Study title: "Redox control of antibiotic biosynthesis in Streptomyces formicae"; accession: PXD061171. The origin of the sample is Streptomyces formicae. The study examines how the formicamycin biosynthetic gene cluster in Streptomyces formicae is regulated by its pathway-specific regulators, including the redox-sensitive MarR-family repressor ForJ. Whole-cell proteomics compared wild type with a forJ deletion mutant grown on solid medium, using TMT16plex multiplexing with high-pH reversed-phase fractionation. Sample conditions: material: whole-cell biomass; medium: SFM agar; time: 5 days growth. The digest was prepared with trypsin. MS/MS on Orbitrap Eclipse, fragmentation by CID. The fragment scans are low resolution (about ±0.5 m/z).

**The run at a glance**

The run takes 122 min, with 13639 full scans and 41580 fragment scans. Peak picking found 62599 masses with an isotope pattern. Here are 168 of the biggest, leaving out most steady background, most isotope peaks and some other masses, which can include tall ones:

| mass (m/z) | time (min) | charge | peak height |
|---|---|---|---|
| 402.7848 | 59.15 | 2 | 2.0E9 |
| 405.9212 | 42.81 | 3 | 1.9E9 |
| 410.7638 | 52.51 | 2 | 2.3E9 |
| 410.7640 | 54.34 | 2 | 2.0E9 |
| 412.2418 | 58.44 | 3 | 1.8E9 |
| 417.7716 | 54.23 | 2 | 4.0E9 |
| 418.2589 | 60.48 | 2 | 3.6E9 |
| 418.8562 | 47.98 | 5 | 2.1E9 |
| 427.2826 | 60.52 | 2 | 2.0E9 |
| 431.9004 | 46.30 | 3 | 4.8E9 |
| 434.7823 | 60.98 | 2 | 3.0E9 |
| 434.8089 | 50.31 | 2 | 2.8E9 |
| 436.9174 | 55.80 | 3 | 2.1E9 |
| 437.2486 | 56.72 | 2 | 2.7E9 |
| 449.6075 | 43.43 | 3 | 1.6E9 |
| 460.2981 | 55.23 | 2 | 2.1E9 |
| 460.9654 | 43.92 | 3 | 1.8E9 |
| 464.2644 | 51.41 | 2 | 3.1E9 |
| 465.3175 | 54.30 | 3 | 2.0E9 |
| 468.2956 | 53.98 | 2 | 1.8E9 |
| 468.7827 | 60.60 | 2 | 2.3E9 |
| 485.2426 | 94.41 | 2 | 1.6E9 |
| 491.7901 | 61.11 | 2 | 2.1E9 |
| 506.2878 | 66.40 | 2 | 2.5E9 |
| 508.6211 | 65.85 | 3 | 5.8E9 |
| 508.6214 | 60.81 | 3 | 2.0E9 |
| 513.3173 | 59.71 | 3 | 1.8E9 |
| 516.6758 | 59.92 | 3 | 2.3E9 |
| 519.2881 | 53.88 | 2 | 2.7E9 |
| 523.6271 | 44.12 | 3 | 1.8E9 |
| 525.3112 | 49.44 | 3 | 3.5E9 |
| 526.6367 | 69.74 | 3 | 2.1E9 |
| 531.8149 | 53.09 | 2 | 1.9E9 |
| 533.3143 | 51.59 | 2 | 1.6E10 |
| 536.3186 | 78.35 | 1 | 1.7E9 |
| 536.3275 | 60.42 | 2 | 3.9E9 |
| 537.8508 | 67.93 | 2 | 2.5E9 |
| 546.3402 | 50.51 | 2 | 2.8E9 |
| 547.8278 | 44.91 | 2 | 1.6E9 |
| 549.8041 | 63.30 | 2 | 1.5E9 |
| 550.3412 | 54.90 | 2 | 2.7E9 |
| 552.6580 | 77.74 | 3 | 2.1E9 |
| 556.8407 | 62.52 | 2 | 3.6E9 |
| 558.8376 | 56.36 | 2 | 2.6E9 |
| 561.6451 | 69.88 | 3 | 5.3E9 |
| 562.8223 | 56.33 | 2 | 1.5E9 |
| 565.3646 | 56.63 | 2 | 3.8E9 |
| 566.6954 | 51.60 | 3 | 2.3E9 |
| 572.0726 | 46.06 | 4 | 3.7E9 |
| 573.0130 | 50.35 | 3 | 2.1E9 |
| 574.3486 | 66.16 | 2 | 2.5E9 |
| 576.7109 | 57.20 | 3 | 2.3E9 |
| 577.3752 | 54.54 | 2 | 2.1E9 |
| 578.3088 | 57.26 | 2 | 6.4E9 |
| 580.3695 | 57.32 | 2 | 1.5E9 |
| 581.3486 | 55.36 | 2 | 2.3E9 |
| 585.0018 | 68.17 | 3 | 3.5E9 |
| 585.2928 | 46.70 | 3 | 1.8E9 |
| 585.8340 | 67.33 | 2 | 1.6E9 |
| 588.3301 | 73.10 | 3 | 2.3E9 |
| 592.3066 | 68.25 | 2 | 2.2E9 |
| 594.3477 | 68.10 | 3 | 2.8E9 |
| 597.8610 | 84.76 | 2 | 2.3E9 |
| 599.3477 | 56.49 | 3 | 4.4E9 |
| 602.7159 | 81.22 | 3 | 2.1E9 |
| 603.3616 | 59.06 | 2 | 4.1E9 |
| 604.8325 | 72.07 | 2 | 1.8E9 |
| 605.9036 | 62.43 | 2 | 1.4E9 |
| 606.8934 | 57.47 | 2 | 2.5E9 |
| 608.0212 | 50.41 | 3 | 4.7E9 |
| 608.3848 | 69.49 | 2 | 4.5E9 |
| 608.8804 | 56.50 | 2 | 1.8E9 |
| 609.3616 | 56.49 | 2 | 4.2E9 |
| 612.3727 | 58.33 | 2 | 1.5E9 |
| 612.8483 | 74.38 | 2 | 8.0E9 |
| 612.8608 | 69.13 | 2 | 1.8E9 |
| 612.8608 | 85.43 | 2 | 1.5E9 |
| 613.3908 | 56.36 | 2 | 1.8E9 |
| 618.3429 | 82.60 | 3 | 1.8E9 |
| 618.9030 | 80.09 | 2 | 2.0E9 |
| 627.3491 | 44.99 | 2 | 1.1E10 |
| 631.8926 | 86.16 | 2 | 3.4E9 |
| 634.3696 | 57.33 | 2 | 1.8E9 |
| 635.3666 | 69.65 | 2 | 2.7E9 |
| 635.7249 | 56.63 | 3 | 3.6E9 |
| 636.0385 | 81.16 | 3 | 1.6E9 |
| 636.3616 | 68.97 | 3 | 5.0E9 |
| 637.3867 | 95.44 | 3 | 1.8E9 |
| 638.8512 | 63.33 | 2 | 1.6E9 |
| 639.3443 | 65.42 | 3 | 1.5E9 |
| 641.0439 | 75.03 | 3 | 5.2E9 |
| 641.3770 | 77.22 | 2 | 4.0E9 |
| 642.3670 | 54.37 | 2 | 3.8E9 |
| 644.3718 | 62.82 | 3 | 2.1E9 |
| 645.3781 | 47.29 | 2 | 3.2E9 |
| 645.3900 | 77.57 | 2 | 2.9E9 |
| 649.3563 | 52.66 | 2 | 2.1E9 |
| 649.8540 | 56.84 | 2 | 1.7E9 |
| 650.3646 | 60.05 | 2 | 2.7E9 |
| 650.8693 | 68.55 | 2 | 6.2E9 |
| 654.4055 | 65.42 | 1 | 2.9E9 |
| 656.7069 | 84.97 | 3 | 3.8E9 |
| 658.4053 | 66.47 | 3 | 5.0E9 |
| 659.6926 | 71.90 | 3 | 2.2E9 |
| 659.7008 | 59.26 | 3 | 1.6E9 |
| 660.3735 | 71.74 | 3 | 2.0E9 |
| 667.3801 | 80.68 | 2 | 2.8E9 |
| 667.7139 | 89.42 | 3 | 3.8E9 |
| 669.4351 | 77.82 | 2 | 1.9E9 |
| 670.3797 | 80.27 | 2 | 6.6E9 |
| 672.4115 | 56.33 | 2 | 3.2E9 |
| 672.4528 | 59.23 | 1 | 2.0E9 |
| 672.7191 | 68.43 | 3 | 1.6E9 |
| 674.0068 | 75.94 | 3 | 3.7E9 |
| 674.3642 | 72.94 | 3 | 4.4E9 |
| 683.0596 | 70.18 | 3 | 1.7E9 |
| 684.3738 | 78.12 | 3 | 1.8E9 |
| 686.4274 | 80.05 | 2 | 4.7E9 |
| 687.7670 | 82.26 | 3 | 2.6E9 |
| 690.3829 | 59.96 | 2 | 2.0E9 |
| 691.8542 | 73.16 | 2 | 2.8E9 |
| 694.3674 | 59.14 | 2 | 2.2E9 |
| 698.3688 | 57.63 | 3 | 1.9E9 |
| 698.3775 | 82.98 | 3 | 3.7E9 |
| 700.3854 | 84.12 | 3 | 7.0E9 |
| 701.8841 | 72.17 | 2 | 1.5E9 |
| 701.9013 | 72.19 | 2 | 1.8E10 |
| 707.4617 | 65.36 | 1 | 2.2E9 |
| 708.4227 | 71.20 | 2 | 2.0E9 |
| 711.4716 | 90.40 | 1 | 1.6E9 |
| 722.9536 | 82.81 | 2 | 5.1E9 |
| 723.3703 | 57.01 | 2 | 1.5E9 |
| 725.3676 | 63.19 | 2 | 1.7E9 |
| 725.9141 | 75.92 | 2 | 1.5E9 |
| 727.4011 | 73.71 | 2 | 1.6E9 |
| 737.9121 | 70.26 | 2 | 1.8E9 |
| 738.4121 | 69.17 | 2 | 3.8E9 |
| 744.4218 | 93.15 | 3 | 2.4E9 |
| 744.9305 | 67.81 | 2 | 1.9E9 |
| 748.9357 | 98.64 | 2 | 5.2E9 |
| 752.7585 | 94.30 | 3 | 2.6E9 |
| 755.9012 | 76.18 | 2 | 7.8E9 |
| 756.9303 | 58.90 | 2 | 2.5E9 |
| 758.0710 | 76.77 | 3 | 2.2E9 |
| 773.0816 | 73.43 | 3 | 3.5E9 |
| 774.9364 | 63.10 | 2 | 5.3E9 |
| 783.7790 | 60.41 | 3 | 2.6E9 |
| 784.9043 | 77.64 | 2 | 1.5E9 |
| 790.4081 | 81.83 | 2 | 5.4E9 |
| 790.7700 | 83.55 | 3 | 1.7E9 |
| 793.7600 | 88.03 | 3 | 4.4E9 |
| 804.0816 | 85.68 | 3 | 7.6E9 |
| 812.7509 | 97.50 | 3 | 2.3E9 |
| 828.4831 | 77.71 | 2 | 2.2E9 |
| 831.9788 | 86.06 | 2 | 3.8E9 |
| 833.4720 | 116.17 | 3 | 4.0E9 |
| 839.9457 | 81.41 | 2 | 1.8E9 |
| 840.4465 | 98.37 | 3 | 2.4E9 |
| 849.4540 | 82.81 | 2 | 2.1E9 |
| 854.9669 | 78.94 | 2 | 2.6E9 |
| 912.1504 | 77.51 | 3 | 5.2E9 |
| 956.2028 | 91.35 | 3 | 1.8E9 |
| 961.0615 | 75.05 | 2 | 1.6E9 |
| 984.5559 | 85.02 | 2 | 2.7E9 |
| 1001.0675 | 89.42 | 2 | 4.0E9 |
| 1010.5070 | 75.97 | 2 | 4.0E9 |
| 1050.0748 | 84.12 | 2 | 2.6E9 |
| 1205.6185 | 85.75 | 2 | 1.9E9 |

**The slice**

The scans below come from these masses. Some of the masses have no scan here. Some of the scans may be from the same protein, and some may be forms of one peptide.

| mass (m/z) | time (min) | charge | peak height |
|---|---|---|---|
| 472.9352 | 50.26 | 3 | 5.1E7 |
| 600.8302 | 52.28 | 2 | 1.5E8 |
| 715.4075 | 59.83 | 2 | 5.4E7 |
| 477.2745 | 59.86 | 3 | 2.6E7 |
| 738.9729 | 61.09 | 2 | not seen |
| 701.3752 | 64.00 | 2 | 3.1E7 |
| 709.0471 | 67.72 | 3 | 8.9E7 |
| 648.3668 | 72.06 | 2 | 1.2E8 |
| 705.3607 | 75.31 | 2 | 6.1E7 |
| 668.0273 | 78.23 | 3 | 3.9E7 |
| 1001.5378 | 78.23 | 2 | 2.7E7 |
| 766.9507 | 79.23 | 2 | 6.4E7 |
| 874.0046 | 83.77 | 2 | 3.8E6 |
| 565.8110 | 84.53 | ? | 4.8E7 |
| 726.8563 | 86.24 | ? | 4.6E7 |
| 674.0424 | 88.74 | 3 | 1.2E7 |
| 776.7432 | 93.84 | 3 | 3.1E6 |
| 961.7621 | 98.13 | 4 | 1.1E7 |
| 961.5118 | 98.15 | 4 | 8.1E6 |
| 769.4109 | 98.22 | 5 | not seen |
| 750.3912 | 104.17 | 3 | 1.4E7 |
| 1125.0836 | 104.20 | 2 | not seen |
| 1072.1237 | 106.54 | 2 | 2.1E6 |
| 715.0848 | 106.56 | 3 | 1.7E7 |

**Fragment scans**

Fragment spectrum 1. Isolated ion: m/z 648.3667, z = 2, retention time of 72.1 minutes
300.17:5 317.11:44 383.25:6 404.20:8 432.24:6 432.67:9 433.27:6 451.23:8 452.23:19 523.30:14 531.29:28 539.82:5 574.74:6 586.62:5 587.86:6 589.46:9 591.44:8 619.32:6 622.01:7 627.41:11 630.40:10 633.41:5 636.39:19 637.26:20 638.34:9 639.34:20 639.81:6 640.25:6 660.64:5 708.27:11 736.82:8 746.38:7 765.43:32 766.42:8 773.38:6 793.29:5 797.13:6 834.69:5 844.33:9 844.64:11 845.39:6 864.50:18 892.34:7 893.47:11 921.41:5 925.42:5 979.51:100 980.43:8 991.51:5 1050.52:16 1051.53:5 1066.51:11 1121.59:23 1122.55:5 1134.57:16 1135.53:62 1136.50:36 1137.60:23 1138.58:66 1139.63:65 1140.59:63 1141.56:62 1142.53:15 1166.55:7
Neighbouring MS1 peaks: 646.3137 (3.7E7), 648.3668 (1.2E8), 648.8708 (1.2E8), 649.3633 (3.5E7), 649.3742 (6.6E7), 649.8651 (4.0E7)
Candidate: (+304.21)-FALEVDAAR (99%)
Protein: Putative serine/threonine protein kinase (KY5_3665, A0A291QB31)
Identified fragments: 317.11 y3 +AAR | 432.24 y4 +D | 531.29 y5 +V | 773.38 y7 +LE | 844.33 y8 +A | 452.23 b1 +(+304.21)-F | 523.30 b2 +A | 636.39 b3 +L | 765.43 b4 +E | 864.50 b5 +V | 979.51 b6 +D | 1050.52 b7 +A | 1121.59 b8 +A | 300.17 y3-NH3 | 619.32 b3-NH3 | 639.34 p-H2O++ | 766.42 b4 13C | 980.43 b6 13C | 1051.53 b7 13C | 1122.55 b8 13C

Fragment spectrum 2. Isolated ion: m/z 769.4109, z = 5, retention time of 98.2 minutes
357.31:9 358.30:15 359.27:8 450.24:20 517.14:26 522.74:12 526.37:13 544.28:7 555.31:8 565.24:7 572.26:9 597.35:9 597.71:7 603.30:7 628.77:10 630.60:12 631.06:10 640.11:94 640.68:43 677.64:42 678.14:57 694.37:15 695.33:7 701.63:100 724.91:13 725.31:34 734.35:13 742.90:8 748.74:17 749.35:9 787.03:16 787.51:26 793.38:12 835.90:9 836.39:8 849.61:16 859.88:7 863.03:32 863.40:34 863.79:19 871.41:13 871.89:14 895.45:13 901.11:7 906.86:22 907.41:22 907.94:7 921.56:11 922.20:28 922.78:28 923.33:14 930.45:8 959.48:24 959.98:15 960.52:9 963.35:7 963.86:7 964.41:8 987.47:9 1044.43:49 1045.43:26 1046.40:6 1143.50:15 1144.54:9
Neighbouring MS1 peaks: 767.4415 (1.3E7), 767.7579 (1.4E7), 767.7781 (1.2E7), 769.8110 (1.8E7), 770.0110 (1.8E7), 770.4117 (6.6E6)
Candidate: (+304.21)-K(+304.21)DAADRPADVAAQIAAADLDLVGGHVEDAFGR (99%)
Protein: Thioredoxin domain-containing protein EC-YbbN (KY5_5545, A0A291QGI2)
Identified fragments: 450.24 y4 | 565.24 y5 +D | 694.37 y6 +E | 793.38 y7 +V | 930.45 y8 +H | 987.47 y9 +G | 1044.43 y10 +G | 522.74 y10++ | 1143.50 y11 +V | 572.26 y11++ | 628.77 y12++ +L | 835.90 y16++ | 871.89 y17++ +A | 906.86 y18++ +A | 963.86 y19++ +I | 555.31 b5++ | 859.88 b11++ | 959.48 b13++ +AQ | 725.31 b16+++ +IAA | 863.40 b20+++ | 901.11 b21+++ +L | 742.90 y14++ or b17-H2O+++ | 695.33 y6 13C | 1045.43 y10 13C | 1144.54 y11 13C

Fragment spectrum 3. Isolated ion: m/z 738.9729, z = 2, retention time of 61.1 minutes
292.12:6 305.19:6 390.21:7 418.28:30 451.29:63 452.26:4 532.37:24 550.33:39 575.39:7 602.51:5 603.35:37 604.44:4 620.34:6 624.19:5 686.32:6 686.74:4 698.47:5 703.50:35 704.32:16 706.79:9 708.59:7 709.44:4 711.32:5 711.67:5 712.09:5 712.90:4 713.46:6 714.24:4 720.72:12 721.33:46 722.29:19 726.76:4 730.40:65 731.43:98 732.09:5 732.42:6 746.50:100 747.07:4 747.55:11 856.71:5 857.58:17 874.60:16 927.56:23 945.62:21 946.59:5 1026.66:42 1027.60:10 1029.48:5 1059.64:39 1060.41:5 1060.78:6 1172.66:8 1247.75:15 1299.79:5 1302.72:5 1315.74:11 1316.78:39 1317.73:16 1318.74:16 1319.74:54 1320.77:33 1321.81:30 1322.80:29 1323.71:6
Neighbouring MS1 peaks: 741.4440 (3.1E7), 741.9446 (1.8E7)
Candidate: (+304.21)-LNAQPVVK(+304.21) (99%)
Protein: UDP-N-acetylglucosamine--N-acetylmuramyl-(pentapeptide) pyrophosphoryl-undecaprenol N-acetylglucosamine transferase (murG, A0A291Q647)
Identified fragments: 451.29 y1 +K(+304.21) | 550.33 y2 +V | 746.50 y4 +PV | 874.60 y5 +Q | 945.62 y6 +A | 1059.64 y7 +N | 418.28 b1 +(+304.21)-L | 532.37 b2 +N | 603.35 b3 +A | 731.43 b4 +Q | 927.56 b6 +PV | 1026.66 b7 +V | 857.58 y5-NH3 | 713.46 b4-H2O | 390.21 a1 | 575.39 a3 | 730.40 p-H2O++ | 452.26 y1 13C | 604.44 b3 13C | 946.59 y6 13C | 1027.60 b7 13C

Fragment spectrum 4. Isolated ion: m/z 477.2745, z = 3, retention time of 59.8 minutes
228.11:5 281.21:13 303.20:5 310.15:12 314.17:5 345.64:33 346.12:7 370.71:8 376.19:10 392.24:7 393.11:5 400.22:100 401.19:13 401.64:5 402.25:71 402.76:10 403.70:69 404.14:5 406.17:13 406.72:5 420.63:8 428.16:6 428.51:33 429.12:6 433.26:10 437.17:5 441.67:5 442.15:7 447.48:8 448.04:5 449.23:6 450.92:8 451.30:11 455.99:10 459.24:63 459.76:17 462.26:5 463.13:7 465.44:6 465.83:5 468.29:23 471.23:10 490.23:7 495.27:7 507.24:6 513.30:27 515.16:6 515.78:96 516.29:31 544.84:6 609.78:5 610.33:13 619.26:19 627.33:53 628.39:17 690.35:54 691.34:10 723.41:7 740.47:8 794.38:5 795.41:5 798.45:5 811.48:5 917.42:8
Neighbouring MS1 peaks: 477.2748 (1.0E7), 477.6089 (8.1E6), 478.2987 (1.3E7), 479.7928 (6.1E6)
Candidate: (+304.21)-NAEALNLPGAR (99%)
Protein: Glycine dehydrogenase (decarboxylating) (gcvP, A0A291Q3R1)
Identified fragments: 303.20 y3 +GAR | 400.22 y4 +P | 513.30 y5 +L | 627.33 y6 +N | 314.17 y6++ | 740.47 y7 +L | 370.71 y7++ | 811.48 y8 +A | 406.17 y8++ | 490.23 b2 +(+304.21)-NA | 619.26 b3 +E | 310.15 b3++ | 690.35 b4 +A | 345.64 b4++ | 402.25 b5++ +L | 917.42 b6 +N | 459.24 b6++ | 515.78 b7++ +L | 228.11 y2-H2O | 610.33 y6-NH3 | 723.41 y7-NH3 | 401.19 y4 13C | 691.34 b4 13C

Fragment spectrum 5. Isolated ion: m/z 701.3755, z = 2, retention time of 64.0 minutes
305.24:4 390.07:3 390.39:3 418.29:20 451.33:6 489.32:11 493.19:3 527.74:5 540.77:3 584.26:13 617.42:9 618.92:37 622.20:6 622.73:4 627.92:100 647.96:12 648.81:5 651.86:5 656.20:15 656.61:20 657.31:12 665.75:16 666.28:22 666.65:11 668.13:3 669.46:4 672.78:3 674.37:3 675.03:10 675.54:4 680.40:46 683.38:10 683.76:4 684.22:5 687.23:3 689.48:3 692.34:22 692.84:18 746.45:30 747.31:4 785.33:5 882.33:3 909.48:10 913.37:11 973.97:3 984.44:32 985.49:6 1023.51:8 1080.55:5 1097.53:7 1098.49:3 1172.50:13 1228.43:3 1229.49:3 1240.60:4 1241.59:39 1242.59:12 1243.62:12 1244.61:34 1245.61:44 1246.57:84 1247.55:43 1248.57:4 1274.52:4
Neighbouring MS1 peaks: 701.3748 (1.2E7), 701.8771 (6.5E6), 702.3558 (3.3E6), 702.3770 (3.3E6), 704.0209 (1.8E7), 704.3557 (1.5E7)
Candidate: (+304.21)-LAQEYNGRF (99%)
Protein: Thioredoxin domain-containing protein EC-YbbN (KY5_5545, A0A291QGI2)
Identified fragments: 656.20 y5 | 785.33 y6 +E | 913.37 y7 +Q | 984.44 y8 +A | 418.29 b1 +(+304.21)-L | 489.32 b2 +A | 617.42 b3 +Q | 746.45 b4 +E | 909.48 b5 +Y | 1023.51 b6 +N | 1080.55 b7 +G | 618.92 b8++ +R | 305.24 y2-NH3 | 390.39 a1 | 692.34 p-H2O++ | 747.31 b4 13C | 985.49 y8 13C

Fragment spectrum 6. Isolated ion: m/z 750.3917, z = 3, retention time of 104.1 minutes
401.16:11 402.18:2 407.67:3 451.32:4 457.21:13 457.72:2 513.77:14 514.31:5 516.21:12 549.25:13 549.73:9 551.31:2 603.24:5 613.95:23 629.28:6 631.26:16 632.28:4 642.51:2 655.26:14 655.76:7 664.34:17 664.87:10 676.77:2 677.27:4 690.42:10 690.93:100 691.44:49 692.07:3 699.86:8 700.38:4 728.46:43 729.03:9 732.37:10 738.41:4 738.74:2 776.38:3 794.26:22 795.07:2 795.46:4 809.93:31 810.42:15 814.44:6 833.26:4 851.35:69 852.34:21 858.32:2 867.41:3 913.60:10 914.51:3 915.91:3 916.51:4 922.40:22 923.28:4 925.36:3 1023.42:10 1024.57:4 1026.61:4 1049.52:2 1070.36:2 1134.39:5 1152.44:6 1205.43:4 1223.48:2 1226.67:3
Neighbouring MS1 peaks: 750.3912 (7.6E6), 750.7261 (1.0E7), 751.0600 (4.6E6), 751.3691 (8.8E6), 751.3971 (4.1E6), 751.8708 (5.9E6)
Candidate: (+304.21)-IDPLAVLAETAGYDDPER (99%)
Protein: Uncharacterized protein (KY5_4895, A0A291QEN5)
Identified fragments: 401.16 y3 +PER | 516.21 y4 +D | 631.26 y5 +D | 794.26 y6 +Y | 851.35 y7 +G | 922.40 y8 +A | 1023.42 y9 +T | 1152.44 y10 +E | 1223.48 y11 +A | 814.44 b5 | 913.60 b6 +V | 1026.61 b7 +L | 513.77 b7++ | 1226.67 b9 +AE | 613.95 b9++ | 664.34 b10++ +T | 699.86 b11++ +A | 728.46 b12++ +G | 809.93 b13++ +Y | 776.38 y6-H2O | 690.93 b11-H2O++ | 402.18 y3 13C | 632.28 y5 13C | 795.07 y6 13C | 852.34 y7 13C | 914.51 b6 13C | 923.28 y8 13C | 1024.57 y9 13C

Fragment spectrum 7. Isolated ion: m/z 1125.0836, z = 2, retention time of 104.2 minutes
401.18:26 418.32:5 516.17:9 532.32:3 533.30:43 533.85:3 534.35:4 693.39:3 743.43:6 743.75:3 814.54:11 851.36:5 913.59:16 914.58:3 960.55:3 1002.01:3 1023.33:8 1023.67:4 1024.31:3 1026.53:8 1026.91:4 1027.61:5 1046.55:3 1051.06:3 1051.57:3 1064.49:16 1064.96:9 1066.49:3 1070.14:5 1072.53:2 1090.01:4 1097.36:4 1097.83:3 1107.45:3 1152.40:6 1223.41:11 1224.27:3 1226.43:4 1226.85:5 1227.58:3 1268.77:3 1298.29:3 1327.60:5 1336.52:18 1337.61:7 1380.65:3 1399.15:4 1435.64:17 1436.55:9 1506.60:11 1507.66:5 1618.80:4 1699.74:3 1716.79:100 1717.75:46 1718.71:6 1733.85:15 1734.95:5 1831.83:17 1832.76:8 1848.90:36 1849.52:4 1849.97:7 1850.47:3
Same neutral mass as scan 6, in a different charge state and at about the same time. The peaks in common include that scan's b6, b7, y3, y4, y7, y9, y10 and y11.
Candidate: (+304.21)-IDPLAVLAETAGYDDPER (99%)
Protein: Uncharacterized protein (KY5_4895, A0A291QEN5)
Identified fragments: 401.18 y3 +PER | 516.17 y4 +D | 851.36 y7 +GYD | 1023.33 y9 +TA | 1152.40 y10 +E | 1223.41 y11 +A | 1336.52 y12 +L | 1435.64 y13 +V | 1506.60 y14 +A | 1716.79 y16 +PL | 1831.83 y17 +D | 418.32 b1 +(+304.21)-I | 533.30 b2 +D | 743.43 b4 +PL | 814.54 b5 +A | 913.59 b6 +V | 1026.53 b7 +L | 1327.60 b10 +AET | 1618.80 b13 +AGY | 1733.85 b14 +D | 1848.90 b15 +D | 1699.74 y16-NH3 | 1380.65 b11-H2O | 914.58 b6 13C | 1224.27 y11 13C | 1337.61 y12 13C | 1436.55 y13 13C | 1507.66 y14 13C | 1717.75 y16 13C | 1734.95 b14 13C | 1832.76 y17 13C

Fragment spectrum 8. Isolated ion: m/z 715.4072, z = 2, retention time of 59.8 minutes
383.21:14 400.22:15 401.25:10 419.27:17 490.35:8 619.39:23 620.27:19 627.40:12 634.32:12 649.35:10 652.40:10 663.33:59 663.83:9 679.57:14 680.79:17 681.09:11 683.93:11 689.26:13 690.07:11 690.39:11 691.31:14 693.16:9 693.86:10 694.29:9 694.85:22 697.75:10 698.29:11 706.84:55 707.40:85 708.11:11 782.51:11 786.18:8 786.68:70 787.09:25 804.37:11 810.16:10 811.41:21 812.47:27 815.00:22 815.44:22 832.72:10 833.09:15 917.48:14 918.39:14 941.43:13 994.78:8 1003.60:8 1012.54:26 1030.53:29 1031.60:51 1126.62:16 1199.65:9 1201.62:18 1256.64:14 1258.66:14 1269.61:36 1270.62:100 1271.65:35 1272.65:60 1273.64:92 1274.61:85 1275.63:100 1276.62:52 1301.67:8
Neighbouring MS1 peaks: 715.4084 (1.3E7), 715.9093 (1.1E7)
Same neutral mass as scan 4, in a different charge state and at about the same time. Recurring here: that scan's b2, b3, b6, y4, y6 and y8.
Candidate: (+304.21)-NAEALNLPGAR (99%)
Protein: Glycine dehydrogenase (decarboxylating) (gcvP, A0A291Q3R1)
Identified fragments: 400.22 y4 | 627.40 y6 +NL | 811.41 y8 +AL | 419.27 b1 +(+304.21)-N | 490.35 b2 +A | 619.39 b3 +E | 917.48 b6 +ALN | 1030.53 b7 +L | 383.21 y4-NH3 | 994.78 y10-NH3 | 1012.54 b7-H2O | 706.84 p-H2O++

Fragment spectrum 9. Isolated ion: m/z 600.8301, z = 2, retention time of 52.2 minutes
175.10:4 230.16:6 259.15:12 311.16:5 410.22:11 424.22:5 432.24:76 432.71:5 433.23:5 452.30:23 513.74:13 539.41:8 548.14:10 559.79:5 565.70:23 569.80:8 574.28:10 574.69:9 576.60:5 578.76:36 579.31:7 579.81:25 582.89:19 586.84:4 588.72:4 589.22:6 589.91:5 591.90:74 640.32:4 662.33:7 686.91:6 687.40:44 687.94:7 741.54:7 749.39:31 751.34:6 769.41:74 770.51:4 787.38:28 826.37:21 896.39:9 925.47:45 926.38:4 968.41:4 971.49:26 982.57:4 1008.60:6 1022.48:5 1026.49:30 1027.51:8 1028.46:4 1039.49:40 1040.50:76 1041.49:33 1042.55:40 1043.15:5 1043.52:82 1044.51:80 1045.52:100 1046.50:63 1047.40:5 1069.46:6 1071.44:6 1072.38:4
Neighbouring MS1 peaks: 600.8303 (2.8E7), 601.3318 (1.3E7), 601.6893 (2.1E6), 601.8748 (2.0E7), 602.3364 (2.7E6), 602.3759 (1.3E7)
Candidate: (+304.21)-FSTEGVTR (99%)
Protein: Putative fatty acid synthase (KY5_2506, A0A291Q7X1)
Identified fragments: 175.10 y1 +R | 432.24 y4 +GVT | 662.33 y6 +TE | 749.39 y7 +S | 452.30 b1 +(+304.21)-F | 539.41 b2 +S | 640.32 b3 +T | 769.41 b4 +E | 826.37 b5 +G | 925.47 b6 +V | 1026.49 b7 +T | 259.15 y2-NH3 | 751.34 b4-H2O | 1008.60 b7-H2O | 424.22 a1 | 591.90 p-H2O++ | 770.51 b4 13C | 926.38 b6 13C | 1027.51 b7 13C

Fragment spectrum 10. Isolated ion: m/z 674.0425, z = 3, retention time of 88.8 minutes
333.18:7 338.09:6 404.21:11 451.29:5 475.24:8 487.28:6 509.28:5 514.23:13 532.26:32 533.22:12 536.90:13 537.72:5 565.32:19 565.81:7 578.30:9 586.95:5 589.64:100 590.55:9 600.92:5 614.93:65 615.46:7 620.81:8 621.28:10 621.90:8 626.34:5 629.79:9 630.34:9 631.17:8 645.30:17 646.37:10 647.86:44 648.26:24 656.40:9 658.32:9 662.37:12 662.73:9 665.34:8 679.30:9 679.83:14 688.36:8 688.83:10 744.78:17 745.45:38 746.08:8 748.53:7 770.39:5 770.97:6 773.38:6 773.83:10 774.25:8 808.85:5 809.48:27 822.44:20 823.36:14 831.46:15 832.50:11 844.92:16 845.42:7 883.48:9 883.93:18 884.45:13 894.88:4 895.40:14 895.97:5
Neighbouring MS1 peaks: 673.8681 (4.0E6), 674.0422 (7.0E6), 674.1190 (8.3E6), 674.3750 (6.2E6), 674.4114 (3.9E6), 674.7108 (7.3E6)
Candidate: (+304.21)-VAEAGVWGTTVLGAATGR (90%)
Protein: Uncharacterized protein (KY5_4895, A0A291QEN5)
Identified fragments: 333.18 y3 +TGR | 532.26 y6 +GAA | 645.30 y7 +L | 845.42 y9 +TV | 831.46 b6 | 688.83 b11++ | 844.92 b15++ | 514.23 y6-H2O | 629.79 b10-H2O++ | 404.21 y4 or b1 | 533.22 y6 13C

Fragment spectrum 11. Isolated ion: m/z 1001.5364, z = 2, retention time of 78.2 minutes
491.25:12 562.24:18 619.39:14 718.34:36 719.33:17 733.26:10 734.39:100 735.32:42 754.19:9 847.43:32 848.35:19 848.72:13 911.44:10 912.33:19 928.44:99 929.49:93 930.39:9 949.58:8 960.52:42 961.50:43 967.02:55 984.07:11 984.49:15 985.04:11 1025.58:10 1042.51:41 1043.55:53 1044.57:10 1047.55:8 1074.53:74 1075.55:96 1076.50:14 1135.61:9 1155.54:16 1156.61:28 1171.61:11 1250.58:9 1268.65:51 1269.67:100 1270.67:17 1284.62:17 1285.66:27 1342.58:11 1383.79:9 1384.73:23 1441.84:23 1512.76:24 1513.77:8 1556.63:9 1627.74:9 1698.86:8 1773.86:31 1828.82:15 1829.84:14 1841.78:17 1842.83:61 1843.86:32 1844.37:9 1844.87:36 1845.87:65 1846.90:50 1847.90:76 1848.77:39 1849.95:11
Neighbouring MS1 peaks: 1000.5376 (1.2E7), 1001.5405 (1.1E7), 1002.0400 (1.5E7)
Candidate: (+304.21)-GEQDLLNPIGVNC(+57.02)IR (99%)
Protein: Phage tail sheath protein FI (KY5_5461c, A0A291QFI6)
Identified fragments: 562.24 y4 | 718.34 y6 +GV | 928.44 y8 +PI | 1042.51 y9 +N | 1155.54 y10 +L | 1268.65 y11 +L | 1383.79 y12 +D | 491.25 b2 +(+304.21)-GE | 619.39 b3 +Q | 734.39 b4 +D | 847.43 b5 +L | 960.52 b6 +L | 1074.53 b7 +N | 1171.61 b8 +P | 1284.62 b9 +I | 911.44 y8-NH3 | 1025.58 y9-NH3 | 719.33 y6 13C | 735.32 b4 13C | 848.35 b5 13C

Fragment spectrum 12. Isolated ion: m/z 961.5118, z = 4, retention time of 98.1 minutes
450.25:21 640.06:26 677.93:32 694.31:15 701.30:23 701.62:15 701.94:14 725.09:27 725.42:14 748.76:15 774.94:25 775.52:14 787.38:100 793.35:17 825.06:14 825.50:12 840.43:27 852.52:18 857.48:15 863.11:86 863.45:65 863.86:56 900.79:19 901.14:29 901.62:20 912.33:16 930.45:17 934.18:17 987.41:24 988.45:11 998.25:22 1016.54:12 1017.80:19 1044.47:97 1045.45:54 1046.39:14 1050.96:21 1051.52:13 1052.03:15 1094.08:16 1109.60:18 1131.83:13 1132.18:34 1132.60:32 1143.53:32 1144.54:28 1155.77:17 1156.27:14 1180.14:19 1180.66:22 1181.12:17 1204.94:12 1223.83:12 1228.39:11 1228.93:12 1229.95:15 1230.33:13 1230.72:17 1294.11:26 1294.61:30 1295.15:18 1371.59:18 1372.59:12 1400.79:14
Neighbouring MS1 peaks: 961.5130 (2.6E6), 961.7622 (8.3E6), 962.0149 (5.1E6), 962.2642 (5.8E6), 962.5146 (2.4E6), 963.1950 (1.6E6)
The same neutral mass as scan 2, in a different charge state and at about the same time. Shared peaks include that scan's b20+++, y4, y6, y7, y8, y9, y10 and y11.
Candidate: (+304.21)-K(+304.21)DAADRPADVAAQIAAADLDLVGGHVEDAFGR (99%)
Protein: Thioredoxin domain-containing protein EC-YbbN (KY5_5545, A0A291QGI2)
Identified fragments: 450.25 y4 | 694.31 y6 +ED | 793.35 y7 +V | 930.45 y8 +H | 987.41 y9 +G | 1044.47 y10 +G | 1143.53 y11 +V | 1371.59 y13 +DL | 852.52 b2 +(+304.21)-K(+304.21)D | 1109.60 b5 +AAD | 774.94 b9++ | 1051.52 b15++ | 1180.14 b18++ +AAD | 787.38 b18+++ | 1294.61 b20++ +LD | 863.45 b20+++ | 1132.18 b28+++ | 1223.83 b31+++ +AFG | 912.33 y27+++ or y8-H2O | 988.45 y9 13C | 1045.45 y10 13C | 1144.54 y11 13C | 1372.59 y13 13C

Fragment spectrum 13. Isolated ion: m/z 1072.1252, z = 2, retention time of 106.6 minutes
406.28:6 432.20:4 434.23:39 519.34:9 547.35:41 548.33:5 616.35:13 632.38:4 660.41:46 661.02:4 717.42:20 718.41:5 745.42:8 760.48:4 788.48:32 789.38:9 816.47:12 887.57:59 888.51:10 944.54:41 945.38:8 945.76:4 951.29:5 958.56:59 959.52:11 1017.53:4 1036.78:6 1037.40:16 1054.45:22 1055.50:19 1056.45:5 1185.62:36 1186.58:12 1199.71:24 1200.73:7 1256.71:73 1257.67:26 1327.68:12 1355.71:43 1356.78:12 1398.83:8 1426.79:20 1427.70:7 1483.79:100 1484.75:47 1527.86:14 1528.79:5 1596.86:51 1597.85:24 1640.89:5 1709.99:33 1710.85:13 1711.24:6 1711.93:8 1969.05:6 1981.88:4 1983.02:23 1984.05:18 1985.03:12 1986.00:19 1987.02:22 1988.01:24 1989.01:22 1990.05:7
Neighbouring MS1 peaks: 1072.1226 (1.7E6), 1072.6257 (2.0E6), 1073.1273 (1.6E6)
Candidate: (+304.21)-EIIGAVALQGAAELASAVR (99%)
Protein: Transcriptional regulator, TetR family (KY5_3436c, A0A291QAH8)
Identified fragments: 432.20 y4 | 616.35 y6 +LA | 745.42 y7 +E | 816.47 y8 +A | 944.54 y10 +GA | 1185.62 y12 +LQ | 1256.71 y13 +A | 1355.71 y14 +V | 1426.79 y15 +A | 1483.79 y16 +G | 1596.86 y17 +I | 1709.99 y18 +I | 434.23 b1 +(+304.21)-E | 547.35 b2 +I | 660.41 b3 +I | 717.42 b4 +G | 788.48 b5 +A | 958.56 b7 +VA | 1199.71 b9 +LQ | 1327.68 b11 +GA | 1398.83 b12 +A | 1527.86 b13 +E | 1640.89 b14 +L | 1969.05 b18 | 1054.45 y11-H2O | 406.28 a1 | 519.34 a2 | 632.38 a3 | 760.48 a5 | 887.57 b6 or y9 | 548.33 b2 13C | 718.41 b4 13C | 789.38 b5 13C | 945.38 y10 13C | 959.52 b7 13C | 1186.58 y12 13C | 1200.73 b9 13C | 1257.67 y13 13C | 1356.78 y14 13C | 1427.70 y15 13C | 1484.75 y16 13C | 1528.79 b13 13C | 1597.85 y17 13C | 1710.85 y18 13C

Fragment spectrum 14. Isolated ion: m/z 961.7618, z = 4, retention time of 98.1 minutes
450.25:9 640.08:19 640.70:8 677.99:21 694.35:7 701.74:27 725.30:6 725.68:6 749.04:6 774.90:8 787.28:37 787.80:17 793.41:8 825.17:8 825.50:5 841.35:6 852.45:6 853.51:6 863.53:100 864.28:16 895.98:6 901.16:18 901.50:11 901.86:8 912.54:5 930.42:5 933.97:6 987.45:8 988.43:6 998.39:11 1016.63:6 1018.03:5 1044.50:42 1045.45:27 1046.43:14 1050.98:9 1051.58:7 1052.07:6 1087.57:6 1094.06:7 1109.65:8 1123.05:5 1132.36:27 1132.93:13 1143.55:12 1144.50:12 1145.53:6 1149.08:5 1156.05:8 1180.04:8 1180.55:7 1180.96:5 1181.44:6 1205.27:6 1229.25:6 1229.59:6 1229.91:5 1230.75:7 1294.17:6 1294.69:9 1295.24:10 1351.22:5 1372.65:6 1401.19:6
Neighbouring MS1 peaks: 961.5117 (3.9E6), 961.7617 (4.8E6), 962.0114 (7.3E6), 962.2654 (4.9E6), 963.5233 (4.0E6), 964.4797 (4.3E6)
Candidate: (+304.21)-K(+304.21)DAADRPADVAAQIAAADLDLVGGHVEDAFGR as its M+1 isotope (75%); else (+304.21)-K(+304.21)DAADRPADVAAQ(+0.98)IAAADLDLVGGHVEDAFGR (20%)
Protein: Thioredoxin domain-containing protein EC-YbbN (KY5_5545, A0A291QGI2)
Identified fragments for the leading candidate: 450.25 y4 | 694.35 y6 +ED | 793.41 y7 +V | 930.42 y8 +H | 987.45 y9 +G | 1044.50 y10 +G | 1143.55 y11 +V | 852.45 b2 +(+304.21)-K(+304.21)D | 1109.65 b5 +AAD | 774.90 b9++ | 1051.58 b15++ | 787.28 b18+++ +AAD | 1294.69 b20++ +LD | 863.53 b20+++ | 901.16 b21+++ +L | 1050.98 b26+++ | 988.43 y9 13C | 1045.45 y10 13C

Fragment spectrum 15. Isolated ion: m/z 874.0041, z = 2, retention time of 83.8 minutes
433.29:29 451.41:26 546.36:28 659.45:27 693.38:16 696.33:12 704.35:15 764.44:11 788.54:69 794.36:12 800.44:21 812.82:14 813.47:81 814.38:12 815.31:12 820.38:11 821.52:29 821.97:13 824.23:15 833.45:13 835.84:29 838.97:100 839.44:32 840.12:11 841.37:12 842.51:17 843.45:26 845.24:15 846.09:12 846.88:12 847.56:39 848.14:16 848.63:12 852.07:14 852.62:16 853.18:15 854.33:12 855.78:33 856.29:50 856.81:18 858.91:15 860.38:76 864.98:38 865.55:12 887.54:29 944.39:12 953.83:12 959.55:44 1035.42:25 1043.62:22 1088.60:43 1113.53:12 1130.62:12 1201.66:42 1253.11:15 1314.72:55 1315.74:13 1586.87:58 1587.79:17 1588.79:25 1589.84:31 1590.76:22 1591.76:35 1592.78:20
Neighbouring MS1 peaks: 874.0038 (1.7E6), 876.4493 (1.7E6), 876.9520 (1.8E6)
Candidate: (+304.21)-QLLEVGVSIANSGR (99%)
Protein: Glycosyl transferase, family 2 (KY5_3198c, A0A291Q9L9)
Identified fragments: 704.35 y7 | 860.38 y9 +GV | 959.55 y10 +V | 1088.60 y11 +E | 1201.66 y12 +L | 1314.72 y13 +L | 546.36 b2 +(+304.21)-QL | 659.45 b3 +L | 788.54 b4 +E | 887.54 b5 +V | 1043.62 b7 +GV | 1130.62 b8 +S | 843.45 y9-NH3 | 433.29 b1 or y4 | 864.98 p-H2O++ | 1315.74 y13 13C

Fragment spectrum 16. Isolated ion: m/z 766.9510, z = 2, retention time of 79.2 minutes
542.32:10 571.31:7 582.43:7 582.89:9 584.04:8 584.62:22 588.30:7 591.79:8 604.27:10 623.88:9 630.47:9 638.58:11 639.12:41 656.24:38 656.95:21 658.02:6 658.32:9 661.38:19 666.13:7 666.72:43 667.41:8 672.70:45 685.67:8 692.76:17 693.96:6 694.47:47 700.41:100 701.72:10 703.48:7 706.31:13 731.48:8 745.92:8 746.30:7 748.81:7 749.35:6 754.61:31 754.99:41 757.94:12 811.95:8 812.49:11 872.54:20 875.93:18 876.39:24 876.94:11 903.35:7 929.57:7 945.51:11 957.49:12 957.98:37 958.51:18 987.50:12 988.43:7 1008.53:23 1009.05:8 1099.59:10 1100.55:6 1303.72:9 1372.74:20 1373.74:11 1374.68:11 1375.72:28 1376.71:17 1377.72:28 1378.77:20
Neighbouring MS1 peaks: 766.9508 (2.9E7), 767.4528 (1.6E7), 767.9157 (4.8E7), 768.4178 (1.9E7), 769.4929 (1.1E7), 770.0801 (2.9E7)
Candidate: (+304.21)-GAIDLELQITR (65%)
Protein: Phage tail sheath protein FI (KY5_5461c, A0A291QFI6), if the peptide is right
Identified fragments: 630.47 y5 | 872.54 y7 +LE | 987.50 y8 +D | 661.38 b4 | 903.35 b6 +LE | 757.94 p-H2O++ | 988.43 y8 13C

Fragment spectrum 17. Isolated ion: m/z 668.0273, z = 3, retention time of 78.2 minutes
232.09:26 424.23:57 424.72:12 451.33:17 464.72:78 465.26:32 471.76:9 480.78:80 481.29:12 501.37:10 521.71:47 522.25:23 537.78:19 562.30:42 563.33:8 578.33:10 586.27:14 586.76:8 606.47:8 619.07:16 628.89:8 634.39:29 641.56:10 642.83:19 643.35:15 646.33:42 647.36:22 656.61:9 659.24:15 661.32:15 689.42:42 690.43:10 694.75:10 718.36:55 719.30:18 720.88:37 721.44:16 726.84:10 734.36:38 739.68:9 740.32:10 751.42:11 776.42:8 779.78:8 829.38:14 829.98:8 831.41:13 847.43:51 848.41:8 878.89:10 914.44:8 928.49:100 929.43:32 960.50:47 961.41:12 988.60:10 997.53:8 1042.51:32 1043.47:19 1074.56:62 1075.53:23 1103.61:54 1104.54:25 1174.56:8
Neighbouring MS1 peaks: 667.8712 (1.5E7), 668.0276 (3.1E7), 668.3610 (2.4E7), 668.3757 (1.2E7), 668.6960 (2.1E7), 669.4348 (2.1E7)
Same neutral mass as scan 11, at another charge and at about the same time. Recurring here: scan 11's b4, b5, b6, b7, y4, y6, y8 and y9.
Candidate: (+304.21)-GEQDLLNPIGVNC(+57.02)IR (99%)
Protein: Phage tail sheath protein FI (KY5_5461c, A0A291QFI6)
Identified fragments: 562.30 y4 | 661.32 y5 +V | 718.36 y6 +G | 831.41 y7 +I | 928.49 y8 +P | 464.72 y8++ | 1042.51 y9 +N | 521.71 y9++ | 578.33 y10++ +L | 734.36 b4 | 847.43 b5 +L | 960.50 b6 +L | 1074.56 b7 +N | 537.78 b7++ | 586.27 b8++ +P | 642.83 b9++ +I | 720.88 b11++ +GV | 914.44 b14++ +NC(+57.02)I | 829.38 b5-H2O | 563.33 y4 13C | 719.30 y6 13C | 848.41 b5 13C | 929.43 y8 13C | 961.41 b6 13C | 1043.47 y9 13C | 1075.53 b7 13C

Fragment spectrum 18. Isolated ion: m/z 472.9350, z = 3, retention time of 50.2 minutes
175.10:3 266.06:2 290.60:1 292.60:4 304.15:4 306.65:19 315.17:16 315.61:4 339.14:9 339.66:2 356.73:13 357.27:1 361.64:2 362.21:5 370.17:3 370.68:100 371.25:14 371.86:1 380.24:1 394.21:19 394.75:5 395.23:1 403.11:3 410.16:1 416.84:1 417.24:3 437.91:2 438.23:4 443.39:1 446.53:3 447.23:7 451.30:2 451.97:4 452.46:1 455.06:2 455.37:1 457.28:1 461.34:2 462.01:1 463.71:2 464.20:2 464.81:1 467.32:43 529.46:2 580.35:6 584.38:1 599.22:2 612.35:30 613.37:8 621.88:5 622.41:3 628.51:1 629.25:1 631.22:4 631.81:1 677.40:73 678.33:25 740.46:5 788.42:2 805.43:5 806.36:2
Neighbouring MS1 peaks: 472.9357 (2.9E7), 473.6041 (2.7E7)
Candidate: (+304.21)-GLHQPYLER (99%)
Protein: Transcriptional regulator, GntR family (KY5_1146c, A0A291Q3W4)
Identified fragments: 175.10 y1 +R | 304.15 y2 +E | 417.24 y3 +L | 580.35 y4 +Y | 677.40 y5 +P | 339.14 y5++ | 805.43 y6 +Q | 315.17 y7+++ +H | 362.21 b1 +(+304.21)-G | 612.35 b3 +LH | 306.65 b3++ | 740.46 b4 +Q | 370.68 b4++ | 621.88 b8++ | 394.21 y6-H2O++ | 467.32 p-H2O+++ | 613.37 b3 13C | 678.33 y5 13C | 806.36 y6 13C

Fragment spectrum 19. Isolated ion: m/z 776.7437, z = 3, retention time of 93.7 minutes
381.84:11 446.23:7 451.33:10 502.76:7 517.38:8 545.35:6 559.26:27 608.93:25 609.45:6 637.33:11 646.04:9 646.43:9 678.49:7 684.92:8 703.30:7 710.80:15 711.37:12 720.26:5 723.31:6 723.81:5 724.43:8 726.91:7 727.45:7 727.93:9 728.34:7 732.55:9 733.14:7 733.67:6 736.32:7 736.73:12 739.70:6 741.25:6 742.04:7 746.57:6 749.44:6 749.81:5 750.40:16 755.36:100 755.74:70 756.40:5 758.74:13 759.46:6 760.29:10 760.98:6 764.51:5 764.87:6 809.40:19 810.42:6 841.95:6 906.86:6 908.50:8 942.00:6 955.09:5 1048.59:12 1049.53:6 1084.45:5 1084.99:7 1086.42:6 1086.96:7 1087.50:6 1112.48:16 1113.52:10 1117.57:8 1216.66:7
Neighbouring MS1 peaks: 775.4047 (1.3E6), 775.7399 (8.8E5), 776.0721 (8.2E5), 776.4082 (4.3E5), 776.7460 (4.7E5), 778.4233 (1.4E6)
Candidate: (+304.21)-RDADELLVGM(+15.99)VYEAIASR (99%)
Protein: UDP-N-acetylglucosamine--N-acetylmuramyl-(pentapeptide) pyrophosphoryl-undecaprenol N-acetylglucosamine transferase (murG, A0A291Q647)
Identified fragments: 517.38 y5 | 646.43 y6 +E | 809.40 y7 +Y | 908.50 y8 +V | 1112.48 y10 +GM(+15.99) | 381.84 b4++ | 1117.57 b7 +ELL | 1216.66 b8 +V | 608.93 b8++ | 637.33 b9++ +G | 760.29 b11++ +M(+15.99)V | 942.00 b14++ +YEA | 559.26 b2-NH3 or b7++ | 810.42 y7 13C | 1113.52 y10 13C

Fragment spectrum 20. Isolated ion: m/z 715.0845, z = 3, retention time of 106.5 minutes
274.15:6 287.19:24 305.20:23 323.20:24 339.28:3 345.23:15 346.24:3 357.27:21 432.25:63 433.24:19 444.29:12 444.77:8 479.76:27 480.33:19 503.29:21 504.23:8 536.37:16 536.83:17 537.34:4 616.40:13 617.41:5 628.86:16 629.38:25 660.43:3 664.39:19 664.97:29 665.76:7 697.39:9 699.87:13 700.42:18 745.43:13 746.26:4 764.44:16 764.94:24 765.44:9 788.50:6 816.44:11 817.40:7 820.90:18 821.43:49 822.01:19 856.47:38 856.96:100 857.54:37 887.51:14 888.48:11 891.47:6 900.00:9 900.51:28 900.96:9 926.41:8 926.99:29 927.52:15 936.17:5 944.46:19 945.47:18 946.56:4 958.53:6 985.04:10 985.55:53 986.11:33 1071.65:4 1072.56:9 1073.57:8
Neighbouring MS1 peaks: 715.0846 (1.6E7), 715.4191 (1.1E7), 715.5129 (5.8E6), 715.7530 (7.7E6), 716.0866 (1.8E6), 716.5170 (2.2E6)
The same neutral mass as scan 13, in a different charge state and at about the same time. The peaks in common include that scan's b3, b5, b7, y4, y6, y7, y8 and y10.
Candidate: (+304.21)-EIIGAVALQGAAELASAVR (99%)
Protein: Transcriptional regulator, TetR family (KY5_3436c, A0A291QAH8)
Identified fragments: 274.15 y2 +VR | 345.23 y3 +A | 432.25 y4 +S | 503.29 y5 +A | 616.40 y6 +L | 745.43 y7 +E | 816.44 y8 +A | 944.46 y10 +GA | 1072.56 y11 +Q | 536.83 y11++ | 660.43 b3 +(+304.21)-EII | 788.50 b5 +GA | 958.53 b7 +VA | 1071.65 b8 +L | 664.39 b11++ +QGA | 699.87 b12++ +A | 764.44 b13++ +E | 821.43 b14++ +L | 856.96 b15++ +A | 900.00 b16++ +S | 985.55 b18++ +AV | 628.86 y13++ or b10++ | 887.51 y9 or b6 | 433.24 y4 13C | 504.23 y5 13C | 617.41 y6 13C | 746.26 y7 13C | 817.40 y8 13C

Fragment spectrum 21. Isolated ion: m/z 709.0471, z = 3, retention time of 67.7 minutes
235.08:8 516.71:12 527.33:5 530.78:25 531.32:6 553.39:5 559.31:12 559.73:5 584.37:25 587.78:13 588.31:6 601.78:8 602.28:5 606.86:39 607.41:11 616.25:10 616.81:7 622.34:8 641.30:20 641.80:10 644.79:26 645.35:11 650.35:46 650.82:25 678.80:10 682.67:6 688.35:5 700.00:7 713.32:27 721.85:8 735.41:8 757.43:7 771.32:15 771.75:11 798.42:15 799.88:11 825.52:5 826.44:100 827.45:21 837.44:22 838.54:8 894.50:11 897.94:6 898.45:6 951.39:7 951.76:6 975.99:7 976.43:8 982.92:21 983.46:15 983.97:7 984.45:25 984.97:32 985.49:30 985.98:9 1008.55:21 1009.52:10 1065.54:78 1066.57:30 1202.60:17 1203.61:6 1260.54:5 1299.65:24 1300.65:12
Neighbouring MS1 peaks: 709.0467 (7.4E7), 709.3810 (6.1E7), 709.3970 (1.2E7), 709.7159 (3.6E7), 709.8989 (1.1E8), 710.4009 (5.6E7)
Candidate: (+304.21)-TFC(+57.02)IPHGGGGPGVGPVGVR (99%)
Protein: Glycine dehydrogenase (decarboxylating) (gcvP, A0A291Q3R1)
Identified fragments: 527.33 y5 | 584.37 y6 +G | 837.44 y9 +PGV | 894.50 y10 +G | 951.39 y11 +G | 1008.55 y12 +G | 1065.54 y13 +G | 1202.60 y14 +H | 601.78 y14++ | 1299.65 y15 +P | 650.35 y15++ | 553.39 b2 +(+304.21)-TF | 713.32 b3 +C(+57.02) | 826.44 b4 +I | 530.78 b6++ +PH | 559.31 b7++ +G | 587.78 b8++ +G | 616.25 b9++ +G | 644.79 b10++ +G | 721.85 b12++ +PG | 771.32 b13++ +V | 799.88 b14++ +G | 897.94 b16++ +PV | 976.43 b18++ +GV | 607.41 b9-H2O++ | 798.42 a4 | 827.45 b4 13C | 838.54 y9 13C | 1009.52 y12 13C | 1066.57 y13 13C | 1203.61 y14 13C | 1300.65 y15 13C

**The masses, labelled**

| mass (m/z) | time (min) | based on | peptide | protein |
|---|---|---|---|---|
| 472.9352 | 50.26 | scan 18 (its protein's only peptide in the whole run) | (+304.21)-GLHQPYLER | Transcriptional regulator, GntR family (A0A291Q3W4) (rests on one peptide) |
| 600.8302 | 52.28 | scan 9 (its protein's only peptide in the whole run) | (+304.21)-FSTEGVTR | Putative fatty acid synthase (A0A291Q7X1) (rests on one peptide) |
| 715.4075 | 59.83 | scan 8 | (+304.21)-NAEALNLPGAR | gcvP |
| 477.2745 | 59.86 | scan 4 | (+304.21)-NAEALNLPGAR | gcvP |
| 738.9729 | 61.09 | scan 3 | (+304.21)-LNAQPVVK(+304.21) | murG |
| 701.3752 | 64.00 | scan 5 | (+304.21)-LAQEYNGRF | Thioredoxin domain-containing protein EC-YbbN (A0A291QGI2) |
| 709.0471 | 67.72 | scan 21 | (+304.21)-TFC(+57.02)IPHGGGGPGVGPVGVR | gcvP |
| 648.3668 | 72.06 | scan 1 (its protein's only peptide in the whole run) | (+304.21)-FALEVDAAR | Putative serine/threonine protein kinase (A0A291QB31) (rests on one peptide) |
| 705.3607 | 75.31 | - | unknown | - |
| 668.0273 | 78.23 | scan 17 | (+304.21)-GEQDLLNPIGVNC(+57.02)IR | Phage tail sheath protein FI (A0A291QFI6) |
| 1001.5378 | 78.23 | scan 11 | (+304.21)-GEQDLLNPIGVNC(+57.02)IR | Phage tail sheath protein FI (A0A291QFI6) |
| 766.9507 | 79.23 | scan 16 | (+304.21)-GAIDLELQITR (uncertain) | Phage tail sheath protein FI (A0A291QFI6), if the peptide is right |
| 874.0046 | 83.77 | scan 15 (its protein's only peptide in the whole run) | (+304.21)-QLLEVGVSIANSGR | Glycosyl transferase, family 2 (A0A291Q9L9) (rests on one peptide) |
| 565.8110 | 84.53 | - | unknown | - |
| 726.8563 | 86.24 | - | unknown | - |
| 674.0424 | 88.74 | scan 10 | (+304.21)-VAEAGVWGTTVLGAATGR | Uncharacterized protein (A0A291QEN5) |
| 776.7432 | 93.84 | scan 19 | (+304.21)-RDADELLVGM(+15.99)VYEAIASR | murG |
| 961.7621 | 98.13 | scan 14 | (+304.21)-K(+304.21)DAADRPADVAAQIAAADLDLVGGHVEDAFGR as its M+1 isotope (uncertain) | Thioredoxin domain-containing protein EC-YbbN (A0A291QGI2) |
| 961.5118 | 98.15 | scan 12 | (+304.21)-K(+304.21)DAADRPADVAAQIAAADLDLVGGHVEDAFGR | Thioredoxin domain-containing protein EC-YbbN (A0A291QGI2) |
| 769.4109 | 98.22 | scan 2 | (+304.21)-K(+304.21)DAADRPADVAAQIAAADLDLVGGHVEDAFGR | Thioredoxin domain-containing protein EC-YbbN (A0A291QGI2) |
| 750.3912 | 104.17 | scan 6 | (+304.21)-IDPLAVLAETAGYDDPER | Uncharacterized protein (A0A291QEN5) |
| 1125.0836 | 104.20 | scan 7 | (+304.21)-IDPLAVLAETAGYDDPER | Uncharacterized protein (A0A291QEN5) |
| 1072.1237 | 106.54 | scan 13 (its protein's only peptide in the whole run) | (+304.21)-EIIGAVALQGAAELASAVR | Transcriptional regulator, TetR family (A0A291QAH8) (rests on one peptide) |
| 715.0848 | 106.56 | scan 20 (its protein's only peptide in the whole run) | (+304.21)-EIIGAVALQGAAELASAVR | Transcriptional regulator, TetR family (A0A291QAH8) (rests on one peptide) |

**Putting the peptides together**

- Scans 2, 5, 12 and 14: 2 peptides of Thioredoxin domain-containing protein EC-YbbN (KY5_5545, A0A291QGI2). These scans cover residues 94-102 and 249-280 of its 326 residues.
- Scans 3 and 19: 2 peptides of UDP-N-acetylglucosamine--N-acetylmuramyl-(pentapeptide) pyrophosphoryl-undecaprenol N-acetylglucosamine transferase (murG, A0A291Q647). These scans cover residues 293-300 and 344-361 of its 364 residues.
- Scans 4, 8 and 21: 2 peptides of Glycine dehydrogenase (decarboxylating) (gcvP, A0A291Q3R1). These scans cover residues 56-66 and 711-729 of its 962 residues.
- Scans 6, 7 and 10: 2 peptides of Uncharacterized protein (KY5_4895, A0A291QEN5). These scans cover residues 153-170 and 471-488 of its 817 residues.